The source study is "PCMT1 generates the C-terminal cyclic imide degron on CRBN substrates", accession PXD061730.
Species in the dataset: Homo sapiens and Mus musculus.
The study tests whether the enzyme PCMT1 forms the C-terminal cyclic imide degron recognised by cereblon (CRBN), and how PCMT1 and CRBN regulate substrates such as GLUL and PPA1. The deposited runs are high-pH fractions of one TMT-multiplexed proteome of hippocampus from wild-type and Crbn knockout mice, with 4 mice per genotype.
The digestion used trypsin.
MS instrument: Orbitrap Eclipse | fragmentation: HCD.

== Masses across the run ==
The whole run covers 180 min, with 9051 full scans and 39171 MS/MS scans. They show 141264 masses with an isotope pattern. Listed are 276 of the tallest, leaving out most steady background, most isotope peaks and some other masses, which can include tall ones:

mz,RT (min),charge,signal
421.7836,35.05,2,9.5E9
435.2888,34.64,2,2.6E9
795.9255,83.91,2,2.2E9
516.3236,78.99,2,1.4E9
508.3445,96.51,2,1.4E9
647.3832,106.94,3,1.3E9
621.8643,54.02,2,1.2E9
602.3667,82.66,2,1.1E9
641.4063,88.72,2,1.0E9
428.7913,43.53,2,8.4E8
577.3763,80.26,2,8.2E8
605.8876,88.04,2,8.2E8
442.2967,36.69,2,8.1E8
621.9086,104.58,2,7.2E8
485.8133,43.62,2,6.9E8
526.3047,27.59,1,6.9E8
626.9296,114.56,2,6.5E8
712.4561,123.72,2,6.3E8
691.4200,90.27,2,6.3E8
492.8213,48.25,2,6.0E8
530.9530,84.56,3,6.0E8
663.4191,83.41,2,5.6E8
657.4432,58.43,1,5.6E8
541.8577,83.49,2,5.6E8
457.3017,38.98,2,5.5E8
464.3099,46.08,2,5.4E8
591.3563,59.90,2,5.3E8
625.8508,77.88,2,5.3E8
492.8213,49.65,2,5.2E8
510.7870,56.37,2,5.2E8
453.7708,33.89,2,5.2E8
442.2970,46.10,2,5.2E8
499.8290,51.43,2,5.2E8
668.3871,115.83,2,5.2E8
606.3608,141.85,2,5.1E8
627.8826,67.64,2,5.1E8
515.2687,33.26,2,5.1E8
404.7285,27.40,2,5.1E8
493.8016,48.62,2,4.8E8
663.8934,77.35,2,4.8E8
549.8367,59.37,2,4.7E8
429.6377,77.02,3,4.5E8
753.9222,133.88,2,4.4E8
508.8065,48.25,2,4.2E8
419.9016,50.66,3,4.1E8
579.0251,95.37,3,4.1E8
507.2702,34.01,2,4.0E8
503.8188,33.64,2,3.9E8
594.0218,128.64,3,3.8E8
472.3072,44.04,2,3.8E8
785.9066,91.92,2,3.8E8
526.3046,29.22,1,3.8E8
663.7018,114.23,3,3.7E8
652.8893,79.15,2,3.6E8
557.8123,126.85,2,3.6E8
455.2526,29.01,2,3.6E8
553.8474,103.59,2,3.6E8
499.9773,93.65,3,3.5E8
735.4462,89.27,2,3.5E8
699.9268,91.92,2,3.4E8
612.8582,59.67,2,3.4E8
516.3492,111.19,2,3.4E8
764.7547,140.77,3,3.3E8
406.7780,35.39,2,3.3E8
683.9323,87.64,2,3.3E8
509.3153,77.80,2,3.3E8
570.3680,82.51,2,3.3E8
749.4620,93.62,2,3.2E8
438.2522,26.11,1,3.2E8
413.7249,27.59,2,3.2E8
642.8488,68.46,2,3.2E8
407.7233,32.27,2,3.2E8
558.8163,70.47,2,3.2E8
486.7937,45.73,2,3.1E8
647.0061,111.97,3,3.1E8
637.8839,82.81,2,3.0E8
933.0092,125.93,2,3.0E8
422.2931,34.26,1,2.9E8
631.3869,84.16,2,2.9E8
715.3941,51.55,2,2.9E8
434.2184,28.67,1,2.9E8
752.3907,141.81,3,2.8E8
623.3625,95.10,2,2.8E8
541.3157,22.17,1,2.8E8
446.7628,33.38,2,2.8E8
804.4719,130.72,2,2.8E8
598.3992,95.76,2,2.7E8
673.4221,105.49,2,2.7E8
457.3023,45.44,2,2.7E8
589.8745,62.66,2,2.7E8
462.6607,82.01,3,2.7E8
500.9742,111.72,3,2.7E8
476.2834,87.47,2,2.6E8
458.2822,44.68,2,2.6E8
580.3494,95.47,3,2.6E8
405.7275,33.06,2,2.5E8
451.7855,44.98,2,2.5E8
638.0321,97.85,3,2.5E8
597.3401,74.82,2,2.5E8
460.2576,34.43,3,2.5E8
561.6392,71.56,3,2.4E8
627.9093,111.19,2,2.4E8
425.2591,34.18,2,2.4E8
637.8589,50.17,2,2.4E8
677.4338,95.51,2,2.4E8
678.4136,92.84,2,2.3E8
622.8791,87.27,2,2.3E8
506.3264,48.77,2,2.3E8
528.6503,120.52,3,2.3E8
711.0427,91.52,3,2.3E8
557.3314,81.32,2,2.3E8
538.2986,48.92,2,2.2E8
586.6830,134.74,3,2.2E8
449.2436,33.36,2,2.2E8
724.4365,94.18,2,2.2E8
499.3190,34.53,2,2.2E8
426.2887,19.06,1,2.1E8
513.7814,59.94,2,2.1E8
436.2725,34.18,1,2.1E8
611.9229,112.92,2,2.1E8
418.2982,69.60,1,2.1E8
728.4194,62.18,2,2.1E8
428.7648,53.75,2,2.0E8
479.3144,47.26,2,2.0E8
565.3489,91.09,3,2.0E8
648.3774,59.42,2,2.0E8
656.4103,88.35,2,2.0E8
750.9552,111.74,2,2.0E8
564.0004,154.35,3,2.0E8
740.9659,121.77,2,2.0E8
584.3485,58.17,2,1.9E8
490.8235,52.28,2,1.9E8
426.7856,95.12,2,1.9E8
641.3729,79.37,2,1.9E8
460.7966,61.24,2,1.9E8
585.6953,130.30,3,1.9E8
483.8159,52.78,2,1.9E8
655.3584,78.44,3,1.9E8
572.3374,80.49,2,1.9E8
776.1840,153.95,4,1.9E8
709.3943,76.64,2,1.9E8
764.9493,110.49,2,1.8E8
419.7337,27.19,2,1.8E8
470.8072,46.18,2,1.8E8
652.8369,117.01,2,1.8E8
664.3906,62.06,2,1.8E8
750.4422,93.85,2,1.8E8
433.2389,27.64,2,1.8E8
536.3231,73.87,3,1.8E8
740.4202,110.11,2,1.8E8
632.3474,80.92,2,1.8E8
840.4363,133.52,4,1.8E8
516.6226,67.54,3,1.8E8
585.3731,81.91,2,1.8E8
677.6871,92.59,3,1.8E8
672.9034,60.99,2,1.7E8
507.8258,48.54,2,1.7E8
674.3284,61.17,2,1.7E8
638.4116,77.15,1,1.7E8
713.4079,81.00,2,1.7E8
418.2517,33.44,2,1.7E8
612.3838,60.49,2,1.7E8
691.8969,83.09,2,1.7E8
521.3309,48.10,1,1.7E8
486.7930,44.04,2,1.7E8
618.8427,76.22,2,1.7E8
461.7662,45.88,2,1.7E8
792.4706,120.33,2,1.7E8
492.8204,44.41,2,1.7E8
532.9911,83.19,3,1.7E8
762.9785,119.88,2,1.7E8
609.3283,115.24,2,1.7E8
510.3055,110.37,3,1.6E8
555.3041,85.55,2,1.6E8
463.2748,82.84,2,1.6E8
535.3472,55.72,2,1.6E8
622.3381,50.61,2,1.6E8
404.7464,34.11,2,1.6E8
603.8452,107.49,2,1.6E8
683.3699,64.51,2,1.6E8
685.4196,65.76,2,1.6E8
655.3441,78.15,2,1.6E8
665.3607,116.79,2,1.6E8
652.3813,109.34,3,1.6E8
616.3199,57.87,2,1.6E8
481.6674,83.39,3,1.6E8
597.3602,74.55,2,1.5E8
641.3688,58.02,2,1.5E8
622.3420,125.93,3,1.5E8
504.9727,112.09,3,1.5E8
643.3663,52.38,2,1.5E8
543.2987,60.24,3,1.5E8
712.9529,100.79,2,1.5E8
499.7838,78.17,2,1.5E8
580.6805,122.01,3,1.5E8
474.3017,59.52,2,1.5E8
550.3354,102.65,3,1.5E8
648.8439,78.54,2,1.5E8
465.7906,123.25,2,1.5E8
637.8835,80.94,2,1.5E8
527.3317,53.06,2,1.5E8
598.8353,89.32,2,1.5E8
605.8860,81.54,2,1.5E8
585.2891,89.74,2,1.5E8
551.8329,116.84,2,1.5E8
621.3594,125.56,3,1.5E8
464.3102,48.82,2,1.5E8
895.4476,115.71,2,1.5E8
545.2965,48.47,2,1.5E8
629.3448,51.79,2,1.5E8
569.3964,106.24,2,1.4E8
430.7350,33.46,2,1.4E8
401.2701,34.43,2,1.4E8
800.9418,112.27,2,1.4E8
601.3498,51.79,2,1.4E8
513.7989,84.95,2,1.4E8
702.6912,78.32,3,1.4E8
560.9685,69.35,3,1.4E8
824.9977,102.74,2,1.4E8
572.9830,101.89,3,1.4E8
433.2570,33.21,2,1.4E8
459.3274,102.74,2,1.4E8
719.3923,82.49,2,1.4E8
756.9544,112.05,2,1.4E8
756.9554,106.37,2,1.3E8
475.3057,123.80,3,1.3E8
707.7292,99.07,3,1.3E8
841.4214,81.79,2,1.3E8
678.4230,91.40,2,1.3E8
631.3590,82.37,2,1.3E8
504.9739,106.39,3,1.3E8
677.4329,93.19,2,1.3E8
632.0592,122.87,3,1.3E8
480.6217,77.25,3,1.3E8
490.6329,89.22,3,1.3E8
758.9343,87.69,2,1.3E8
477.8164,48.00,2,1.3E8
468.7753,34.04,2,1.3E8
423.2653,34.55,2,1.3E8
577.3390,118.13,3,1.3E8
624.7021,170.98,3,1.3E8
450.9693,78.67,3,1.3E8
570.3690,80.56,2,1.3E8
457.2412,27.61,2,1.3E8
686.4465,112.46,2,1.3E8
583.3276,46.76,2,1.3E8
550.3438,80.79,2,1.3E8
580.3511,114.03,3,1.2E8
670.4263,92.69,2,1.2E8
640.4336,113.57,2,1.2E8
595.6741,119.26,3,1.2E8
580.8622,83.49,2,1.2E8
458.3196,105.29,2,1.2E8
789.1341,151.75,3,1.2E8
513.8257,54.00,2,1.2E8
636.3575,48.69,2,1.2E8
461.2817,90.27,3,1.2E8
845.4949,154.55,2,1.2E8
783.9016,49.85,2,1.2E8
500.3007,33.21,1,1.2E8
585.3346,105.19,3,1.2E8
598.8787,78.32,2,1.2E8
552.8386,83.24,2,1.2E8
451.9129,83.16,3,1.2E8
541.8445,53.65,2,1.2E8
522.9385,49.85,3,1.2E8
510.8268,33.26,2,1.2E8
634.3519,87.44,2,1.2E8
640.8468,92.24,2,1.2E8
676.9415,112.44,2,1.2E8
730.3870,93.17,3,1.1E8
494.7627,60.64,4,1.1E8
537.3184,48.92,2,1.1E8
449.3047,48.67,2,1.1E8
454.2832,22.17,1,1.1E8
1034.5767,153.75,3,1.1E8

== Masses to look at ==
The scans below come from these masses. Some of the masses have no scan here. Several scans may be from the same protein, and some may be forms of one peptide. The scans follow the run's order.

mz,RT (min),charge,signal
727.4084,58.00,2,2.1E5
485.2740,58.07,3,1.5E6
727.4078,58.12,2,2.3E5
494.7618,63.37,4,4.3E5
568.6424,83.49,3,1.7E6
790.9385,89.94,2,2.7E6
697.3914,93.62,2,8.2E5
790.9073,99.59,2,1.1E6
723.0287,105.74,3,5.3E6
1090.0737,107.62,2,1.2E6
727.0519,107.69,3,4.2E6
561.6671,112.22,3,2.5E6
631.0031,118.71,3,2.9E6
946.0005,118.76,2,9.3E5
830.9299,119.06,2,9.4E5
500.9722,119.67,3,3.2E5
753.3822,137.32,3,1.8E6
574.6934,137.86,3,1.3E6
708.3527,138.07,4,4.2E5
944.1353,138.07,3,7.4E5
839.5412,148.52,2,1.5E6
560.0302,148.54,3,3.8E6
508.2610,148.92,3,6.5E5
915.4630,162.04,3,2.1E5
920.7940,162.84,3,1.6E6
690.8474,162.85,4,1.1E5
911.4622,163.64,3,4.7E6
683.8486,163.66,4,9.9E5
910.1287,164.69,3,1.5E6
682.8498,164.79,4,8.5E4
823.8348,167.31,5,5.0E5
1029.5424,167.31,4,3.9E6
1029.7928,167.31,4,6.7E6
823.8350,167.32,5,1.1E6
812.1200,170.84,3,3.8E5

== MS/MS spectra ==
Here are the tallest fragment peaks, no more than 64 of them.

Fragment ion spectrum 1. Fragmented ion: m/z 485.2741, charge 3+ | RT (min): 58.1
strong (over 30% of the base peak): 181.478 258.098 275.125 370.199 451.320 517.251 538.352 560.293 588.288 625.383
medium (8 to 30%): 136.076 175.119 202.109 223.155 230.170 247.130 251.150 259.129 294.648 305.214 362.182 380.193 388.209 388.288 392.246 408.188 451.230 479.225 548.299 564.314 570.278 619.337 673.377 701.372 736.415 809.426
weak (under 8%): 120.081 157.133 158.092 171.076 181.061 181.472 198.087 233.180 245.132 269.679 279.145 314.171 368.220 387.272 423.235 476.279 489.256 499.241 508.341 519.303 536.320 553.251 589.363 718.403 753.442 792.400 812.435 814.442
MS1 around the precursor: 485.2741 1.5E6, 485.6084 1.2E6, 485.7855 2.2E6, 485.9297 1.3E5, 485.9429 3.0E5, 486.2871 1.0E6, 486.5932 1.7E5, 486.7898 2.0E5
Plausible peptides:
  HHLEALQSSK(tmtpro) (confidence 99%)
From: Amphiphysin (Amph, Q7TQF7)
Ions assigned:
223.155	int. HL-CO
247.130	a2
251.150	int. HL
259.129	b4++
269.679	y2++
275.125	b2
294.648	b5++
305.214	intact tag
314.171	int. LEA
362.182	int. HLE-H2O
368.220	y4-H2O++
370.199	b3-H2O
380.193	int. HLE
388.209	b3
451.230	int. HLEA
451.320	y1
489.256	a4
499.241	b4-H2O
517.251	b4
538.352	y2
560.293	a5
570.278	b5-H2O
588.288	b5
625.383	y3
673.377	a6
701.372	b6
736.415	y4-NH3
753.442	y4

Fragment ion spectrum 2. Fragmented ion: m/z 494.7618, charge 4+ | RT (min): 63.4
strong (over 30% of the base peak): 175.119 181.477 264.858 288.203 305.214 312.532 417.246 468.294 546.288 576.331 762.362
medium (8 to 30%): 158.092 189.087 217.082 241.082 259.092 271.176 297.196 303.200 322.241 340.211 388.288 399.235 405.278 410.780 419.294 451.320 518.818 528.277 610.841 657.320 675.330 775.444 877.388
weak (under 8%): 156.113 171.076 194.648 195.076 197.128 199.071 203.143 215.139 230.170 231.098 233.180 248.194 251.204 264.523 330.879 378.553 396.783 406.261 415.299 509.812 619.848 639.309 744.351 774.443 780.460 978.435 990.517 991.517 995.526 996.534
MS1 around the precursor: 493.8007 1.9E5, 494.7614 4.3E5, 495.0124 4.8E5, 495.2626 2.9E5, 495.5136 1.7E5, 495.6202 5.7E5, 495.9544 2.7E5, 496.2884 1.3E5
Plausible peptides: no confident match

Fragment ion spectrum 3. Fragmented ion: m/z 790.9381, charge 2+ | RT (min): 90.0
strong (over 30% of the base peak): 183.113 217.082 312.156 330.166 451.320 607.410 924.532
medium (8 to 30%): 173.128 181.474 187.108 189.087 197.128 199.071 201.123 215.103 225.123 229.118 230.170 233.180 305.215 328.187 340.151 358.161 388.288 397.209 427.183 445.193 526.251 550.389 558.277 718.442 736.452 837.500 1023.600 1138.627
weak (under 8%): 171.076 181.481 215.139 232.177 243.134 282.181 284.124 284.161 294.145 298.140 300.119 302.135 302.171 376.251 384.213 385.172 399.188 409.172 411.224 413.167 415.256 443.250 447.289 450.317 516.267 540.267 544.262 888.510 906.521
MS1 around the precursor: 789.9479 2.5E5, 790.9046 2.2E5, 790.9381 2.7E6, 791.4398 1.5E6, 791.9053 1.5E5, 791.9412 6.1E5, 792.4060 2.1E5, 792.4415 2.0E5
Plausible peptides:
  LSEIDVSTEGVK(tmtpro) (confidence 99%)
From: EF-hand domain-containing protein D2 (Efhd2, Q9D8Y0)
Ions assigned:
171.076	int. ST-H2O
173.128	a2
183.113	b2-H2O
187.108	int. VS
189.087	int. ST
199.071	int. SE-H2O
201.123	b2
215.103	int. DV
215.139	int. EI-CO
217.082	int. SE
225.123	int. EI-H2O
229.118	int. ID
243.134	int. EI
284.124	int. DVS-H2O
302.135	int. DVS
302.171	a3
305.215	intact tag
312.156	b3-H2O
328.187	int. IDV
330.166	b3
340.151	int. EID-H2O
358.161	int. EID
415.256	a4
443.250	b4
445.193	int. SEID
451.320	y1
540.267	b5-H2O
550.389	y2
558.277	b5
607.410	y3
718.442	y4-H2O
736.452	y4
837.500	y5
906.521	y6-H2O
924.532	y6
1023.600	y7
1138.627	y8

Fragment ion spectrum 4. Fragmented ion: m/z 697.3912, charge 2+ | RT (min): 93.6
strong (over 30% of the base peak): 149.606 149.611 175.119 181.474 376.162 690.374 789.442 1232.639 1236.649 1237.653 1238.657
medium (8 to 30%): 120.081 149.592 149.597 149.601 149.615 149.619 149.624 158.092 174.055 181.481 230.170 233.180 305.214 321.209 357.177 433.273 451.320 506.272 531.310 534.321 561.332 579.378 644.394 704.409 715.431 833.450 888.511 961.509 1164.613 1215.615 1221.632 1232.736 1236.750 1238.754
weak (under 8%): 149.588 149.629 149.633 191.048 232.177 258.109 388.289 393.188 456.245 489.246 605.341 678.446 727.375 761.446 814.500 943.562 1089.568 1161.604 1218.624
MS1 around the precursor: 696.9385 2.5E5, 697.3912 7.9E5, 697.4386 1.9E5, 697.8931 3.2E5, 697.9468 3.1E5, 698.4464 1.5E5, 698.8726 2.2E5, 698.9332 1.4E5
Plausible peptides:
  (tmtpro)-QQEVVLW(diox)R (confidence 90%)
From: Vacuolar protein sorting-associated protein 26B (Vps26b, Q8C0E2)
Ions assigned:
158.092	y1-NH3
175.119	y1
305.214	intact tag
357.177	int. QEV
376.162	y2-NH3
393.188	y2
433.273	b1
456.245	int. QEVV
489.246	y3-NH3
506.272	y3
561.332	b2
605.341	y4
690.374	b3
704.409	y5
761.446	a4
789.442	b4
833.450	y6
888.511	b5
961.509	y7

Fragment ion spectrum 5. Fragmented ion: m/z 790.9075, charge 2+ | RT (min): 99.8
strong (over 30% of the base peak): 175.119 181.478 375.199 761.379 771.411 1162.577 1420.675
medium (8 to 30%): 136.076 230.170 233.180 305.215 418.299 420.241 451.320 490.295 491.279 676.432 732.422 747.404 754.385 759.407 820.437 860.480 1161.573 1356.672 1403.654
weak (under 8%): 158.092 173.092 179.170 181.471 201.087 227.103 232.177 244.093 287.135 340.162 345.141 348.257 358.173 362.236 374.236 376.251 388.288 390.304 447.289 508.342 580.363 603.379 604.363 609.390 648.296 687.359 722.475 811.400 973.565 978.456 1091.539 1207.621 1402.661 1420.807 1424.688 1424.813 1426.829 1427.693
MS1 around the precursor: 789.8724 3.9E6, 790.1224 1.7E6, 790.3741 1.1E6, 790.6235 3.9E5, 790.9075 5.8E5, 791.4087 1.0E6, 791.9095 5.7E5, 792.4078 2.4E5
Plausible peptides:
  (tmtpro)-DALTDLTGDAER (confidence 99%)
From: Diacylglycerol lipase-alpha (Dagla, Q6WQJ1)
Ions assigned:
158.092	y1-NH3
175.119	y1
244.093	int. GDA
287.135	y2-NH3
305.215	intact tag
345.141	int. TGDA
358.173	y3-NH3
375.199	y3
420.241	b1
491.279	b2
604.363	b3
648.296	y6
761.379	y7
820.437	b5
1161.573	y11

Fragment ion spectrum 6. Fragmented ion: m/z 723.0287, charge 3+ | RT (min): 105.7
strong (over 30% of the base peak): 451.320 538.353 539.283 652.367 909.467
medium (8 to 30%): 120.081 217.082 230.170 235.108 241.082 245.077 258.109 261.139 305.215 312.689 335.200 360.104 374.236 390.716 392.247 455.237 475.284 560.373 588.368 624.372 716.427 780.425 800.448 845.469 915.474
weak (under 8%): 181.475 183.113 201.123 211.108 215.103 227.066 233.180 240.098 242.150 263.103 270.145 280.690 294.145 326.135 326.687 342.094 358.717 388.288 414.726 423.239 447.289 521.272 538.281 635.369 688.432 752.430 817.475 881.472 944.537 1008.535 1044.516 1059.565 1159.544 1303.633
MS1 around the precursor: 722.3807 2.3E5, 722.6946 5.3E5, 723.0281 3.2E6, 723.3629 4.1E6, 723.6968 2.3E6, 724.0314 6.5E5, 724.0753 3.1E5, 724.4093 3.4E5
Plausible peptides:
  (tmtpro)-SM(ox)IQEVDEDFDSK(tmtpro) (confidence 99%)
From: EF-hand domain-containing protein D2 (Efhd2, Q9D8Y0)
Ions assigned:
120.081	F immonium
215.103	int. VD
217.082	int. DE-CO
227.066	int. DE-H2O
235.108	int. DF-CO
240.098	int. QE-H2O
242.150	int. IQ
245.077	int. DE
258.109	int. QE
263.103	int. DF
305.215	intact tag
342.094	int. DED-H2O
360.104	int. DED
392.247	b1
451.320	y1
475.284	b2-CH4SO
521.272	b2-H2O
538.353	y2
539.283	b2
588.368	b3-CH4SO
624.372	a3
635.369	y3-H2O
652.367	b3
716.427	b4-CH4SO
752.430	a4
780.425	b4
800.448	y4
845.469	b5-CH4SO
881.472	a5
909.467	b5
915.474	y5
944.537	b6-CH4SO
1008.535	b6
1044.516	y6
1059.565	b7-CH4SO
1159.544	y7
1303.633	b9-CH4SO

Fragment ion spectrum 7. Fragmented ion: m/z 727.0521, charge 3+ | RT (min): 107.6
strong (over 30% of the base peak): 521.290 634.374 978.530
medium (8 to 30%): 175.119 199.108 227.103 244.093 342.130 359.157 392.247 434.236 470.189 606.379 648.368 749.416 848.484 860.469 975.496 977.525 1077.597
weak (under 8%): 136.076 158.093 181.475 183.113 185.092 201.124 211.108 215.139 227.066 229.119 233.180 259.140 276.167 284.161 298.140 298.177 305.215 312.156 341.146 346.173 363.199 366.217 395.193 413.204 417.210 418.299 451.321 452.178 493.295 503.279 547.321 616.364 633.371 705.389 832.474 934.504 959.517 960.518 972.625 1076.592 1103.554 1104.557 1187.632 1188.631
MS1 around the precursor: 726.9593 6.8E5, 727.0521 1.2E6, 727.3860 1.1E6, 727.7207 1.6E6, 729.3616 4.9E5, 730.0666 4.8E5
Plausible peptides:
  (tmtpro)-SELPEDQVEVTTLASTR (confidence 99%)
From: Diacylglycerol lipase-alpha (Dagla, Q6WQJ1)
Ions assigned:
158.093	y1-NH3
175.119	y1
183.113	int. VT-H2O
199.108	int. PE-CO
201.124	int. VT
211.108	int. VE-H2O
215.139	int. TL
227.103	int. PE
229.119	int. VE
244.093	int. DQ
259.140	y2-NH3
276.167	y2
305.215	intact tag
342.130	int. PED
346.173	y3-NH3
363.199	y3
392.247	b1
417.210	y4-NH3
434.236	y4
470.189	int. PEDQ
493.295	a2
503.279	b2-H2O
521.290	b2
547.321	y5
606.379	a3
616.364	b3-H2O
634.374	b3
648.368	y6
749.416	y7
832.474	a5
848.484	y8
860.469	b5
959.517	y9-H2O
960.518	y9-H2O iso1
975.496	b6
977.525	y9
978.530	y9 iso1
1076.592	y10
1103.554	b7
1104.557	b7 iso1
1187.632	y11-NH3
1188.631	y11-NH3 iso1

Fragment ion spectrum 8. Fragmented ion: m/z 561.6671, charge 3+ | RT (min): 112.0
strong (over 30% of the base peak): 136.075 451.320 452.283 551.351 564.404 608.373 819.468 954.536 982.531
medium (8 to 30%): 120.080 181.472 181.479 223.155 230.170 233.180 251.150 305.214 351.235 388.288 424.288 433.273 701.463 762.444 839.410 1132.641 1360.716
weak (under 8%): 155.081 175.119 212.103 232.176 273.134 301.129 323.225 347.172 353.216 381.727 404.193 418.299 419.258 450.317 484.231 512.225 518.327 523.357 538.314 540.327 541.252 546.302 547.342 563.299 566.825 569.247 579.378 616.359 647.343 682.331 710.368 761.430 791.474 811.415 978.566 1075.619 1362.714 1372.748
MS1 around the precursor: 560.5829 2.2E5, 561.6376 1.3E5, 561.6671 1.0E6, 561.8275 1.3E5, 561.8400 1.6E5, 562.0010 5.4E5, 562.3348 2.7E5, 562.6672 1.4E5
Plausible peptides:
  (tmtpro)-FVGPGGYHLK(tmtpro) (confidence 99%)
From: Polyribonucleotide nucleotidyltransferase 1, mitochondrial (Pnpt1, Q8K1R3)
Ions assigned:
120.080	F immonium
136.075	Y immonium
155.081	int. GP
212.103	int. GPG
223.155	int. HL-CO
251.150	int. HL
273.134	int. YH-CO
301.129	int. YH
305.214	intact tag
351.235	y3++
424.288	a1
451.320	y1
452.283	b1
512.225	int. PGGYH
523.357	a2
538.314	y7++
551.351	b2
564.404	y2
566.825	y8++
608.373	b3
616.359	y9++
701.463	y3
762.444	b5
791.474	a6
819.468	b6
954.536	a7
978.566	y6
982.531	b7
1075.619	y7
1132.641	y8

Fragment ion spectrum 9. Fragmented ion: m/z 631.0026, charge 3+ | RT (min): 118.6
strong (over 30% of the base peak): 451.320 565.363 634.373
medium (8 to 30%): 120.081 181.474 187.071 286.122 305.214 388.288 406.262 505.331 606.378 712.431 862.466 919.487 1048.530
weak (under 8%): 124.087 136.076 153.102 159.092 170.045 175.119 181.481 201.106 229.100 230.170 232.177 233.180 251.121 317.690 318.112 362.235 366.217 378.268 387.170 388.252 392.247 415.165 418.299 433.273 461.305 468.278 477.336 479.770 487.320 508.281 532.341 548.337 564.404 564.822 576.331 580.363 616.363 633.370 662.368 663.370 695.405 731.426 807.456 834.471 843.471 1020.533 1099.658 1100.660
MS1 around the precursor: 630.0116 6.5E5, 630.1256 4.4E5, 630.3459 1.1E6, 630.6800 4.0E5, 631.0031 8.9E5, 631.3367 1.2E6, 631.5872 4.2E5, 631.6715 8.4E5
Plausible peptides:
  (tmtpro)-TVEPMGEMFNK(tmtpro) (confidence 99%)
From: Apolipoprotein A-IV (Apoa4, P06728)
Ions assigned:
120.081	F immonium
187.071	int. GE
201.106	int. PM-CO
229.100	int. PM
286.122	int. PMG
305.214	intact tag
318.112	int. MGE
378.268	a1
406.262	b1
415.165	int. EPMG
451.320	y1
477.336	a2
487.320	b2-H2O
505.331	b2
548.337	y2-NH3
565.363	y2
606.378	a3
616.363	b3-H2O
634.373	b3
695.405	y3-NH3
712.431	y3
731.426	b4
834.471	a5
843.471	y4
862.466	b5
919.487	b6
1020.533	a7
1048.530	b7

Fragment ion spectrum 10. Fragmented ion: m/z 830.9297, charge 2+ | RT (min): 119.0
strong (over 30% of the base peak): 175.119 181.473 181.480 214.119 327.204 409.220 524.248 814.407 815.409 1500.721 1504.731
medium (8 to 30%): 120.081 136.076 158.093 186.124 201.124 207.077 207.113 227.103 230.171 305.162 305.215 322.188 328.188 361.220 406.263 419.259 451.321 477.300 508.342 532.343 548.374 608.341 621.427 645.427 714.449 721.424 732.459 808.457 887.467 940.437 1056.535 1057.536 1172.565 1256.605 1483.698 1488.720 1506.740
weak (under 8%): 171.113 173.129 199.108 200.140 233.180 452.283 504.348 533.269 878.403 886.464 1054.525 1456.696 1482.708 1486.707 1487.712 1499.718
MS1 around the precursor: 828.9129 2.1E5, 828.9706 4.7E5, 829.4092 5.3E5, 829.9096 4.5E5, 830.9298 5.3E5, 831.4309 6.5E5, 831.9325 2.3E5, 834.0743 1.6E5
Plausible peptides:
  (tmtpro)-TAMLSLTDDSFR (confidence 99%)
From: Serine/threonine-protein phosphatase 4 regulatory subunit 4 (Ppp4r4, Q8C0Y0)
Ions assigned:
120.081	F immonium
158.093	y1-NH3
175.119	y1
305.162	y2-NH3
305.215	intact tag
322.188	y2
406.263	b1
409.220	y3
477.300	b2
524.248	y4
608.341	b3
721.424	b4
808.457	b5
940.437	y8

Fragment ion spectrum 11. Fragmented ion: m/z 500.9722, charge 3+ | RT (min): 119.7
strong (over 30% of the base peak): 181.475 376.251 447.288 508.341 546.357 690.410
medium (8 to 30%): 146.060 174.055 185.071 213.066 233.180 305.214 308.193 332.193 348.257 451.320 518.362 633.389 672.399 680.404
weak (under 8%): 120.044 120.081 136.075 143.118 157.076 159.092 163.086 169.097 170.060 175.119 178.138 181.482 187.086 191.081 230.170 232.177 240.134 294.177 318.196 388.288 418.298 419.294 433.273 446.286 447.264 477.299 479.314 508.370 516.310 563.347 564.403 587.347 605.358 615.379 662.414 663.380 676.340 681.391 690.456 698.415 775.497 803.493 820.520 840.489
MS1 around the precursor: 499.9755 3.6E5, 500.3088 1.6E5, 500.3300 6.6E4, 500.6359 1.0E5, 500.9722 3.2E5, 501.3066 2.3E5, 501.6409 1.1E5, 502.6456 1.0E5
Plausible peptides: not identified

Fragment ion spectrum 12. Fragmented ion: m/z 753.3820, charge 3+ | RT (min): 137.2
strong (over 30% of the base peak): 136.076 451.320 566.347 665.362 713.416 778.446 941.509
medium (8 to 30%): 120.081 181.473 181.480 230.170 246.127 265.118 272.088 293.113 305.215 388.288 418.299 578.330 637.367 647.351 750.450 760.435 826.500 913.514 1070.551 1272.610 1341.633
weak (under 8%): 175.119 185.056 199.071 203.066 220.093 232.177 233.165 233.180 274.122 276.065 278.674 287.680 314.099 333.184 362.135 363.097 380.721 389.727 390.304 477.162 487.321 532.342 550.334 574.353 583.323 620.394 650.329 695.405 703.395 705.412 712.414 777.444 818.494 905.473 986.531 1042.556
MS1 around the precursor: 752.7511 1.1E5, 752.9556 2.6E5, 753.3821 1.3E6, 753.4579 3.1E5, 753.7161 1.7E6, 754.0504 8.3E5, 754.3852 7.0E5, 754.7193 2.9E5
Plausible peptides:
  (tmtpro)-LC(cam)SLYESDC(cam)IFDK(tmtpro) (confidence 99%)
From: Serine/threonine-protein phosphatase 2A 55 kDa regulatory subunit B gamma isoform (Ppp2r2c, Q8BG02)
Ions assigned:
120.081	F immonium
136.076	Y immonium
185.056	int. SD-H2O
203.066	int. SD
246.127	int. C(cam)I-CO
265.118	int. YE-CO
274.122	int. C(cam)I
276.065	int. DC(cam)
293.113	int. YE
305.215	intact tag
363.097	int. SDC(cam)
390.304	a1
418.299	b1
451.320	y1
550.334	a2
566.347	y2
578.330	b2
637.367	a3
647.351	b3-H2O
665.362	b3
695.405	y3-H2O
713.416	y3
750.450	a4
760.435	b4-H2O
778.446	b4
826.500	y4
913.514	a5
941.509	b5
986.531	y5
1042.556	a6
1070.551	b6
1272.610	b8

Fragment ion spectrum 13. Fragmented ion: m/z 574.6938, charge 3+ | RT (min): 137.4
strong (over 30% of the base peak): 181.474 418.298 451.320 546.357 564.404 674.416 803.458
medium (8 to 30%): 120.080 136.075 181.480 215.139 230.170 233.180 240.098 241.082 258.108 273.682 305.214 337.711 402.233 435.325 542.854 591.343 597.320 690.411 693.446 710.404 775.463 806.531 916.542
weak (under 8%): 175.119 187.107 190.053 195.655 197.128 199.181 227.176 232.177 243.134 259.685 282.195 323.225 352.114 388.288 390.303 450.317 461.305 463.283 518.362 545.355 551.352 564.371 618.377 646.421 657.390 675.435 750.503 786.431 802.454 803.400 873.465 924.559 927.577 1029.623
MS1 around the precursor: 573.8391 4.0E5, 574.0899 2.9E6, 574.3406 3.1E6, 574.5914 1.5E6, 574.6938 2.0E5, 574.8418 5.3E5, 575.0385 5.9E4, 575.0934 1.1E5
Plausible peptides:
  (tmtpro)-LQQEILELK(tmtpro) (confidence 99%)
From: Janus kinase and microtubule-interacting protein 1 (Jakmip1, Q8BVL9)
Ions assigned:
199.181	int. IL-CO
215.139	int. EI-CO
227.176	int. IL
240.098	int. QE-H2O
243.134	int. EI
258.108	int. QE
305.214	intact tag
390.303	a1
418.298	b1
451.320	y1
518.362	a2
546.357	b2
564.404	y2
646.421	a3
657.390	b3-NH3
674.416	b3
675.435	y3-H2O
693.446	y3
775.463	a4
786.431	b4-NH3
803.458	b4
806.531	y4
916.542	b5
1029.623	b6

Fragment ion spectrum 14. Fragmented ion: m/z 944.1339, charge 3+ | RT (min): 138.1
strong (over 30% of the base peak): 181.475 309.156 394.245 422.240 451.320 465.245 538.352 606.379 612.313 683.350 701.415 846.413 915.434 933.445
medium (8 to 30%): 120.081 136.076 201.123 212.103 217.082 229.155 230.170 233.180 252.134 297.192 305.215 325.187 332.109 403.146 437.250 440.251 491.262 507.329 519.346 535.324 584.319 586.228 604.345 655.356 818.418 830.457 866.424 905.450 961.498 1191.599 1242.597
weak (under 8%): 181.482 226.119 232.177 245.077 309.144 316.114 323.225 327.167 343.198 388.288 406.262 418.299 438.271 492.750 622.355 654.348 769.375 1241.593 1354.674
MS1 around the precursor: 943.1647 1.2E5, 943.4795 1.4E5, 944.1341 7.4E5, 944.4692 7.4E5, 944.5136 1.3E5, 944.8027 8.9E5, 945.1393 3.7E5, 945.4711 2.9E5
Plausible peptides:
  (tmtpro)-C(cam)FAYSPPGGLLSEDAMEYSK(tmtpro) (confidence 99%)
From: Diacylglycerol lipase-alpha (Dagla, Q6WQJ1)
Ions assigned:
120.081	F immonium
136.076	Y immonium
201.123	int. LS
212.103	int. PGG
217.082	int. SE
245.077	int. ED
252.134	int. PPG
305.215	intact tag
309.156	int. PPGG
316.114	int. EDA
325.187	int. PGGL
332.109	int. SED
403.146	int. SEDA
422.240	int. PPGGL
437.250	a1
438.271	int. PGGLL
451.320	y1
465.245	b1
535.324	int. PPGGLL
538.352	y2
584.319	a2
612.313	b2
655.356	a3
683.350	b3
701.415	y3
818.418	a4
830.457	y4
846.413	b4
905.450	a5
915.434	b5-H2O
933.445	b5
961.498	y5
1241.593	b9
1242.597	b9 iso1
1354.674	b10

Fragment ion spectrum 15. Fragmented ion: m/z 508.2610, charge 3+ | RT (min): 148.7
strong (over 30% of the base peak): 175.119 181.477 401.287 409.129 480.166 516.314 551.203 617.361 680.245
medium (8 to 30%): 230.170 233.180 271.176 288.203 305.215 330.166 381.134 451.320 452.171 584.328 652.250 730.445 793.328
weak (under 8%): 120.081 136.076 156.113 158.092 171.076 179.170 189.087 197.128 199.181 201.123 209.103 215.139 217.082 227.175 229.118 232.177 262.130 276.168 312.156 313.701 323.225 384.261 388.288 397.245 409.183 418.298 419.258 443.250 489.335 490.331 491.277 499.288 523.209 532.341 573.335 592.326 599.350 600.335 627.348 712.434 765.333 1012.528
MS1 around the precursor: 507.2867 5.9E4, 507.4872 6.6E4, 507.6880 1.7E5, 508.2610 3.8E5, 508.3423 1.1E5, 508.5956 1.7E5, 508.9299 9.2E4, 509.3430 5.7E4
Plausible peptides: no reliable match

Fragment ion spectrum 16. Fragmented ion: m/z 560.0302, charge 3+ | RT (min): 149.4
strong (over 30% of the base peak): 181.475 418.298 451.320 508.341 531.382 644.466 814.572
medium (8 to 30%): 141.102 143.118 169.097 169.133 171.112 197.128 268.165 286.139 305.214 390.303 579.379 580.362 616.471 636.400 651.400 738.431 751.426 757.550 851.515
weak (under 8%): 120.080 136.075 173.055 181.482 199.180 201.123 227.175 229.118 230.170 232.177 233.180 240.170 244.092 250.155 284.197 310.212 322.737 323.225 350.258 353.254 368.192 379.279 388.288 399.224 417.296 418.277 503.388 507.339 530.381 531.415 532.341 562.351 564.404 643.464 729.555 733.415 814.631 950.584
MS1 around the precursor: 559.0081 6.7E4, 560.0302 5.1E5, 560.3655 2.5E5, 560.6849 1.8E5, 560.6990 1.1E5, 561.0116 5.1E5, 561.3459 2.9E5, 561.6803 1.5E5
Plausible peptides:
  (tmtpro)-ILILGLDGAGK(tmtpro) (confidence 99%)
From: ADP-ribosylation factor-like protein 1 (Arl1, P61211)
Ions assigned:
143.118	int. LG-CO
171.112	int. LG
173.055	int. DG
199.180	int. LI-CO
201.123	int. LD-CO
227.175	int. LI
229.118	int. LD
244.092	int. DGA
284.197	int. ILG
286.139	int. GLD
305.214	intact tag
390.303	a1
399.224	int. LGLD
418.298	b1
451.320	y1
503.388	a2
508.341	y2
531.382	b2
562.351	y3-NH3
579.379	y3
616.471	a3
636.400	y4
644.466	b3
729.555	a4
733.415	y5-H2O
751.426	y5
757.550	b4
814.572	b5

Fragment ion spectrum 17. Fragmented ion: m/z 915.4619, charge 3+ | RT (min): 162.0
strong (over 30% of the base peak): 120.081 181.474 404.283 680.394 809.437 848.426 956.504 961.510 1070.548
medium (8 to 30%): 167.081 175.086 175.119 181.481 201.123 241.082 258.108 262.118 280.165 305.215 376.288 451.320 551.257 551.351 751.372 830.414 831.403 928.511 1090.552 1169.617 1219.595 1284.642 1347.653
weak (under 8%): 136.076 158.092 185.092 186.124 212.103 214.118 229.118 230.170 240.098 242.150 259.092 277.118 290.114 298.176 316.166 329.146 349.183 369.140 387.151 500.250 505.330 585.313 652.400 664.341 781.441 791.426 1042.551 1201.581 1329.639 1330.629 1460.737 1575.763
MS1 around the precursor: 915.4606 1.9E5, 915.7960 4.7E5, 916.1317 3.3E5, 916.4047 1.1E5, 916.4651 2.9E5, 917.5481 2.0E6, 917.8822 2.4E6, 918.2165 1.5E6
Plausible peptides:
  (tmtpro)-VFEEFNVDLQEELPSLW(ox)SSR (confidence 90%)
From: Amphiphysin (Amph, Q7TQF7)
Ions assigned:
120.081	F immonium
158.092	y1-NH3
167.081	int. PS-H2O
175.119	y1
185.092	int. PS
186.124	int. NV-CO
201.123	int. SL
214.118	int. NV
229.118	int. DL
240.098	int. QE-H2O
241.082	int. EE-H2O
242.150	int. LQ
258.108	int. QE
259.092	int. EE
262.118	int. FN
277.118	int. FE
280.165	int. LPS-H2O
290.114	int. W(ox)S
298.176	int. LPS
305.215	intact tag
316.166	int. LW(ox)
329.146	int. NVD
349.183	y3
369.140	int. QEE-H2O
376.288	a1
387.151	int. QEE
404.283	b1
500.250	int. PSLW(ox)
551.257	y4
551.351	b2
652.400	a3
664.341	y5
680.394	b3
751.372	y6
781.441	a4
791.426	b4-H2O
809.437	b4
830.414	y7-H2O
831.403	y7-NH3
848.426	y7
928.511	a5
956.504	b5
961.510	y8
1042.551	a6
1070.548	b6
1090.552	y9
1169.617	b7
1201.581	y10-H2O
1219.595	y10
1284.642	b8
1329.639	y11-H2O
1330.629	y11-NH3
1347.653	y11
1460.737	y12
1575.763	y13

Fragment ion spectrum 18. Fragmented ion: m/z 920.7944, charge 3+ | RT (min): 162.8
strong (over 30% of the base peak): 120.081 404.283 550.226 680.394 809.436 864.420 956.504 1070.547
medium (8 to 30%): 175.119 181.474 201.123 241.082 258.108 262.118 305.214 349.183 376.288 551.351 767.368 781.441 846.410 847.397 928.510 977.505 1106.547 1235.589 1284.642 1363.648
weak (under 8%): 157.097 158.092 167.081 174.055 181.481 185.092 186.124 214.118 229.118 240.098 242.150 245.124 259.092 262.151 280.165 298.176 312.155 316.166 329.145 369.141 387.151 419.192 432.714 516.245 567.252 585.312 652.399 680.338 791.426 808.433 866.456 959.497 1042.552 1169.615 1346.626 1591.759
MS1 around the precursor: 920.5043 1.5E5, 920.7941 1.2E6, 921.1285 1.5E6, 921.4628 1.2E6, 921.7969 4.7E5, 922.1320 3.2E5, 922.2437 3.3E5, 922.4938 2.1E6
Against scan 17, this peptide measures about 16.00 Da heavier. Recurring here: that scan's b3, b4, b5, b6, b7, b8, y1 and y3. Shifted by that mass: scan 17's y4 to 567.252, y5 to 680.338, y6 to 767.368, y7 to 864.420, y8 to 977.505.
Plausible peptides:
  (tmtpro)-VFEEFNVDLQEELPSLW(diox)SSR (confidence 90%)
From: Amphiphysin (Amph, Q7TQF7)
Ions assigned:
120.081	F immonium
157.097	int. PS-CO
158.092	y1-NH3
167.081	int. PS-H2O
175.119	y1
185.092	int. PS
186.124	int. NV-CO
201.123	int. SL
214.118	int. NV
229.118	int. DL
240.098	int. QE-H2O
241.082	int. EE-H2O
242.150	int. LQ
245.124	y2-NH3
258.108	int. QE
259.092	int. EE
262.118	int. FN
262.151	y2
280.165	int. LPS-H2O
298.176	int. LPS
305.214	intact tag
329.145	int. NVD
349.183	y3
369.141	int. QEE-H2O
376.288	a1
387.151	int. QEE
404.283	b1
419.192	int. SLW(diox)
432.714	y7++
516.245	int. PSLW(diox)
550.226	y4-NH3
551.351	b2
567.252	y4
652.399	a3
680.338	y5
680.394	b3
767.368	y6
781.441	a4
791.426	b4-H2O
809.436	b4
846.410	y7-H2O
847.397	y7-NH3
864.420	y7
928.510	a5
956.504	b5
959.497	y8-H2O
977.505	y8
1042.552	a6
1070.547	b6
1106.547	y9
1169.615	b7
1235.589	y10
1284.642	b8
1346.626	y11-NH3
1363.648	y11
1591.759	y13

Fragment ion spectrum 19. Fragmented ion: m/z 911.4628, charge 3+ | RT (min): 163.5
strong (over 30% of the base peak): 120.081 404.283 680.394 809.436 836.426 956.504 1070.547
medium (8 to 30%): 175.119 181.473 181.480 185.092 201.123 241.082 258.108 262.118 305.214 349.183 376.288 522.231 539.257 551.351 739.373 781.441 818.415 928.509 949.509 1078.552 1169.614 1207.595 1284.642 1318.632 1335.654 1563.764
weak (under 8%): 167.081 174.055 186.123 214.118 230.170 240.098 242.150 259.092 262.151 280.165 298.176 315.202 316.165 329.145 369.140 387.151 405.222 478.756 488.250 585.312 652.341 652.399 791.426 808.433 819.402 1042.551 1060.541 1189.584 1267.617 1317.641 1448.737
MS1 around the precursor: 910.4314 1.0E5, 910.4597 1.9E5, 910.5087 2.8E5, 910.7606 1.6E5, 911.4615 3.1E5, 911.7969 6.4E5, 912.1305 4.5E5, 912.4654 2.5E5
Compared with scan 17, the neutral mass is about 12.00 Da lighter. Recurring here: scan 17's b3, b4, b5, b6, b7, b8, y1 and y3. Moved by the same mass: scan 17's y4 to 539.257, y5 to 652.341, y6 to 739.373, y7 to 836.426, y8 to 949.509.
Plausible peptides:
  (tmtpro)-VFEEFNVDLQEELPSLW(kyn)SSR (confidence 90%)
From: Amphiphysin (Amph, Q7TQF7)
Ions assigned:
120.081	F immonium
167.081	int. PS-H2O
175.119	y1
185.092	int. PS
186.123	int. NV-CO
201.123	int. SL
214.118	int. NV
240.098	int. QE-H2O
241.082	int. EE-H2O
242.150	int. LQ
258.108	int. QE
259.092	int. EE
262.118	int. FN
262.151	y2
280.165	int. LPS-H2O
298.176	int. LPS
305.214	intact tag
329.145	int. NVD
349.183	y3
369.140	int. QEE-H2O
376.288	a1
387.151	int. QEE
404.283	b1
488.250	int. PSLW(kyn)
522.231	y4-NH3
539.257	y4
551.351	b2
652.341	y5
652.399	a3
680.394	b3
739.373	y6
781.441	a4
791.426	b4-H2O
809.436	b4
818.415	y7-H2O
819.402	y7-NH3
836.426	y7
928.509	a5
949.509	y8
956.504	b5
1042.551	a6
1060.541	y9-H2O
1070.547	b6
1078.552	y9
1169.614	b7
1189.584	y10-H2O
1207.595	y10
1267.617	b8-NH3
1284.642	b8
1317.641	y11-H2O
1318.632	y11-NH3
1335.654	y11
1448.737	y12
1563.764	y13

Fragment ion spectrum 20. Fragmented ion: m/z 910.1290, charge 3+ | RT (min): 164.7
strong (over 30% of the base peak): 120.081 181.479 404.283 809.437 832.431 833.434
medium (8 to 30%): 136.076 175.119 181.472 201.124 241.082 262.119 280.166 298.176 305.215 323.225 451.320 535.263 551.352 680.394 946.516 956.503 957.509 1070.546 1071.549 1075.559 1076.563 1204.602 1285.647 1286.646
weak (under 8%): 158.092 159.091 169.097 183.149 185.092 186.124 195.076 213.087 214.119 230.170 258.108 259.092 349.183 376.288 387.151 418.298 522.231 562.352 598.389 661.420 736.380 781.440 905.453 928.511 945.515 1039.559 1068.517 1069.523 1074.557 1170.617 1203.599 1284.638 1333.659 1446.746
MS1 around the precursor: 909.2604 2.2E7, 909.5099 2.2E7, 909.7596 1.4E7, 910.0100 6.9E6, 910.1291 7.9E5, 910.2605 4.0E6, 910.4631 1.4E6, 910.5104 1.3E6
Against scan 19, this peptide measures about 4.00 Da lighter. The peaks in common include scan 19's b2, b3, b4, b5, b6, b8, y1 and y3. Moved by the same mass: that scan's y4 to 535.263, y7 to 832.431, y8 to 945.515, y9 to 1074.557, y10 to 1203.599.
Plausible peptides:
  (tmtpro)-VFEEFNVDLQEELPSLWSSR (confidence 99%)
From: Amphiphysin (Amph, Q7TQF7)
Ions assigned:
120.081	F immonium
158.092	y1-NH3
159.091	W immonium
175.119	y1
280.166	int. LPS-H2O
298.176	int. LPS
305.215	intact tag
349.183	y3
376.288	a1
387.151	int. QEE
404.283	b1
535.263	y4
551.352	b2
680.394	b3
781.440	a4
809.437	b4
832.431	y7
928.511	a5
945.515	y8
956.503	b5
1070.546	b6
1071.549	b6 iso1
1074.557	y9
1203.599	y10
1284.638	b8

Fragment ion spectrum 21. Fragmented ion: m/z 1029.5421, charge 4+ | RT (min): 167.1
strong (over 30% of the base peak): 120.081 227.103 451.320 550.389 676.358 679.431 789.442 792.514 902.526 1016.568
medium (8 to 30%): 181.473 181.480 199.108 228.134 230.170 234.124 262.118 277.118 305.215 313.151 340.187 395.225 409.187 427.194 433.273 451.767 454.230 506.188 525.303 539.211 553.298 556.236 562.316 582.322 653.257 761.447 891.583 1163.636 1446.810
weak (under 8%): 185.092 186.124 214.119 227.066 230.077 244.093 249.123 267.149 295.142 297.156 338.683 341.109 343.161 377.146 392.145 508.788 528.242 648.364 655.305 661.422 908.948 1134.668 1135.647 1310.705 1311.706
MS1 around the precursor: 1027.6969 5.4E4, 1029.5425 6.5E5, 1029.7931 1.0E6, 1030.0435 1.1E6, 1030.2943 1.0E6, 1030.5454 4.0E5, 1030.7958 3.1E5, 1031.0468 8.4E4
Plausible peptides:
  (tmtpro)-QENIINFFEDNFVPEINVTTPSQNEVLEVK(tmtpro) (confidence 99%)
From: Amphiphysin (Amph, Q7TQF7)
Ions assigned:
120.081	F immonium
185.092	int. PS
186.124	int. NV-CO
199.108	int. TP
214.119	int. NV
227.103	int. PE
228.134	int. NI
230.077	int. DN
234.124	int. NF-CO
244.093	int. EN
249.123	int. FE-CO
262.118	int. NF
267.149	int. FF-CO
277.118	int. FE
295.142	int. FF
305.215	intact tag
313.151	int. PSQ
340.187	int. PEI
343.161	int. NEV
377.146	int. DNF
392.145	int. FED
409.187	int. NFF
427.194	int. PSQN
433.273	b1
451.320	y1
454.230	int. PEIN
506.188	int. FEDN
539.211	int. FFED
550.389	y2
553.298	int. PEINV
556.236	int. PSQNE
562.316	b2
648.364	a3
655.305	int. PSQNEV
661.422	y3-H2O
676.358	b3
679.431	y3
761.447	a4
789.442	b4
792.514	y4
891.583	y5
902.526	b5
1016.568	b6
1134.668	y7
1135.647	a7
1163.636	b7
1310.705	b8
1311.706	b8 iso1
1446.810	y10

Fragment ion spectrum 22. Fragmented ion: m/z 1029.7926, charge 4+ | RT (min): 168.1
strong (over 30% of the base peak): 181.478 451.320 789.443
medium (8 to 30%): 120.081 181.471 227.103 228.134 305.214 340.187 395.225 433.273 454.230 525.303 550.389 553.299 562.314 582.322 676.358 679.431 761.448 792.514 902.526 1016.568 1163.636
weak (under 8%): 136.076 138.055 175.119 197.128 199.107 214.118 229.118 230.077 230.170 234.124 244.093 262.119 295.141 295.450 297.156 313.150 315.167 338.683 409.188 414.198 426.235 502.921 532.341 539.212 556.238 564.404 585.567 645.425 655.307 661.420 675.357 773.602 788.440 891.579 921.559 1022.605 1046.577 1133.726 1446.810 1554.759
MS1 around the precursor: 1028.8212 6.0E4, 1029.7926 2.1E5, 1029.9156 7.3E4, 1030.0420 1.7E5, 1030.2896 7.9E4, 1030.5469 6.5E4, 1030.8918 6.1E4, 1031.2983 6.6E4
Plausible peptides:
  (tmtpro)-QENIINFFEDNFVPEINVTTPSQNEVLEVK(tmtpro) as its M+1 isotope (confidence 90%)
From: Amphiphysin (Amph, Q7TQF7)
Ions assigned:
120.081	F immonium
197.128	int. VP
199.107	int. TP
214.118	int. NV
227.103	int. PE
228.134	int. NI
229.118	int. EV
230.077	int. DN
234.124	int. NF-CO
244.093	int. EN
262.119	int. NF
295.141	int. FF
297.156	int. NVT-H2O
305.214	intact tag
313.150	int. PSQ
315.167	int. NVT
340.187	int. PEI
409.188	int. NFF
414.198	int. TPSQ
433.273	b1
451.320	y1
454.230	int. PEIN
539.212	int. FFED
550.389	y2
553.299	int. PEINV
556.238	int. PSQNE
562.314	b2
655.307	int. PSQNEV
661.420	y3-H2O
676.358	b3
679.431	y3
761.448	a4
789.443	b4
792.514	y4
891.579	y5
902.526	b5
1016.568	b6
1163.636	b7
1446.810	y10

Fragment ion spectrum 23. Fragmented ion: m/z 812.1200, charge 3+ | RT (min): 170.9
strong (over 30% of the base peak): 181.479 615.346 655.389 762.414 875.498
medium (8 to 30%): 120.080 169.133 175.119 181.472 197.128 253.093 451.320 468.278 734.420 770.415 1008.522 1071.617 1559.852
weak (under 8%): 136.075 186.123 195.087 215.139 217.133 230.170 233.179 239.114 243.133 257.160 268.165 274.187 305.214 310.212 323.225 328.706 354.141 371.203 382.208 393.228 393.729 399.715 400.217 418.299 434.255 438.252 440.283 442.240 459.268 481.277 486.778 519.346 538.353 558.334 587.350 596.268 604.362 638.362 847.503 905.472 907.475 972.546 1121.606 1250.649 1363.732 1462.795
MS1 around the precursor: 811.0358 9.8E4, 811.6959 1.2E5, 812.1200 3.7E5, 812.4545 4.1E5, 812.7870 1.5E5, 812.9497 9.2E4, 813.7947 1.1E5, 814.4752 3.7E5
Plausible peptides:
  (tmtpro)-YFFLPVIELTHDPVANVR (confidence 99%)
From: Serine/threonine-protein phosphatase 4 regulatory subunit 4 (Ppp4r4, Q8C0Y0)
Ions assigned:
120.080	F immonium
136.075	Y immonium
169.133	int. PV-CO
175.119	y1
197.128	int. PV
215.139	int. LT
239.114	int. TH
243.133	int. IE
253.093	int. HD
257.160	y2-NH3
268.165	int. PVA
274.187	y2
305.214	intact tag
310.212	int. LPV
354.141	int. THD
371.203	y3-NH3
382.208	int. PVAN
440.283	a1
442.240	y4-NH3
459.268	y4
468.278	b1
481.277	int. PVANV
558.334	y5
587.350	a2
615.346	b2
638.362	y6-NH3
655.389	y6
734.420	a3
762.414	b3
770.415	y7
847.503	a4
875.498	b4
907.475	y8
972.546	b5
1008.522	y9
1071.617	b6
1121.606	y10
1250.649	y11
1363.732	y12
1462.795	y13
1559.852	y14

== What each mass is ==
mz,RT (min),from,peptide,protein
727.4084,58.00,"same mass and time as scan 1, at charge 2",HHLEALQSSK(tmtpro),Amph
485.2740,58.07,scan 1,HHLEALQSSK(tmtpro),Amph
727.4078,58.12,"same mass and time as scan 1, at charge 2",HHLEALQSSK(tmtpro),Amph
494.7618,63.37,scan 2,not assigned,-
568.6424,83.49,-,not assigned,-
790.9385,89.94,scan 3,LSEIDVSTEGVK(tmtpro),Efhd2
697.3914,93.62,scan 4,(tmtpro)-QQEVVLW(diox)R,Vps26b
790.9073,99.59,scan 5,(tmtpro)-DALTDLTGDAER,Dagla
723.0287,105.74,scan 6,(tmtpro)-SM(ox)IQEVDEDFDSK(tmtpro),Efhd2
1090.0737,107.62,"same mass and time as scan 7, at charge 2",(tmtpro)-SELPEDQVEVTTLASTR,Dagla
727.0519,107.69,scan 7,(tmtpro)-SELPEDQVEVTTLASTR,Dagla
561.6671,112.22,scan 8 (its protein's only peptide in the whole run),(tmtpro)-FVGPGGYHLK(tmtpro),Pnpt1 (rests on one peptide)
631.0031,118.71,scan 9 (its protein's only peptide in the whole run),(tmtpro)-TVEPMGEMFNK(tmtpro),Apoa4 (rests on one peptide)
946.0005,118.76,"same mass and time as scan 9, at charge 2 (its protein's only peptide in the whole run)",(tmtpro)-TVEPMGEMFNK(tmtpro),Apoa4 (rests on one peptide)
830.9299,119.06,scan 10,(tmtpro)-TAMLSLTDDSFR,Ppp4r4
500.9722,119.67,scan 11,not assigned,-
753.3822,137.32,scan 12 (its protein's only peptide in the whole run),(tmtpro)-LC(cam)SLYESDC(cam)IFDK(tmtpro),Ppp2r2c (rests on one peptide)
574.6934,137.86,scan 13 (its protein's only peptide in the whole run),(tmtpro)-LQQEILELK(tmtpro),Jakmip1 (rests on one peptide)
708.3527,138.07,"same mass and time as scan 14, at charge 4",(tmtpro)-C(cam)FAYSPPGGLLSEDAMEYSK(tmtpro),Dagla
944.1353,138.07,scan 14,(tmtpro)-C(cam)FAYSPPGGLLSEDAMEYSK(tmtpro),Dagla
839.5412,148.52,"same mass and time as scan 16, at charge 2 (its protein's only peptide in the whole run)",(tmtpro)-ILILGLDGAGK(tmtpro),Arl1 (rests on one peptide)
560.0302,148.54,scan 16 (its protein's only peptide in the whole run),(tmtpro)-ILILGLDGAGK(tmtpro),Arl1 (rests on one peptide)
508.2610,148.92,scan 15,not assigned,-
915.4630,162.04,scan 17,(tmtpro)-VFEEFNVDLQEELPSLW(ox)SSR,Amph
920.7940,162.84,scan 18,(tmtpro)-VFEEFNVDLQEELPSLW(diox)SSR,Amph
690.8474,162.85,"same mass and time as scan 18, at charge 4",(tmtpro)-VFEEFNVDLQEELPSLW(diox)SSR,Amph
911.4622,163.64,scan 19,(tmtpro)-VFEEFNVDLQEELPSLW(kyn)SSR,Amph
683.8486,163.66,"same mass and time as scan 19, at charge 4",(tmtpro)-VFEEFNVDLQEELPSLW(kyn)SSR,Amph
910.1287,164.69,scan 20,(tmtpro)-VFEEFNVDLQEELPSLWSSR,Amph
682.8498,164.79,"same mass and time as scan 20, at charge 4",(tmtpro)-VFEEFNVDLQEELPSLWSSR,Amph
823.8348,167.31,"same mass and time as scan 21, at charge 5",(tmtpro)-QENIINFFEDNFVPEINVTTPSQNEVLEVK(tmtpro),Amph
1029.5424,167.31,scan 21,(tmtpro)-QENIINFFEDNFVPEINVTTPSQNEVLEVK(tmtpro),Amph
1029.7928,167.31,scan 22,(tmtpro)-QENIINFFEDNFVPEINVTTPSQNEVLEVK(tmtpro) as its M+1 isotope,Amph
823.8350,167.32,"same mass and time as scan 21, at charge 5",(tmtpro)-QENIINFFEDNFVPEINVTTPSQNEVLEVK(tmtpro),Amph
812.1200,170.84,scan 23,(tmtpro)-YFFLPVIELTHDPVANVR,Ppp4r4

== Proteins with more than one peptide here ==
- Scans 1, 17, 18, 19, 20, 21 and 22: 3 peptides of Amphiphysin (Amph, Q7TQF7). These scans cover residues 150-159, 179-198 and 317-346 of its 686 residues.
- Scans 3 and 6: 2 peptides of EF-hand domain-containing protein D2 (Efhd2, Q9D8Y0). These scans cover residues 135-147 and 177-188 of its 240 residues.
- Scans 5, 7 and 14: 3 peptides of Diacylglycerol lipase-alpha (Dagla, Q6WQJ1). These scans cover residues 405-416, 494-513 and 566-582 of its 1044 residues.
- Scans 10 and 23: 2 peptides of Serine/threonine-protein phosphatase 4 regulatory subunit 4 (Ppp4r4, Q8C0Y0). These scans cover residues 607-624 and 812-823 of its 875 residues.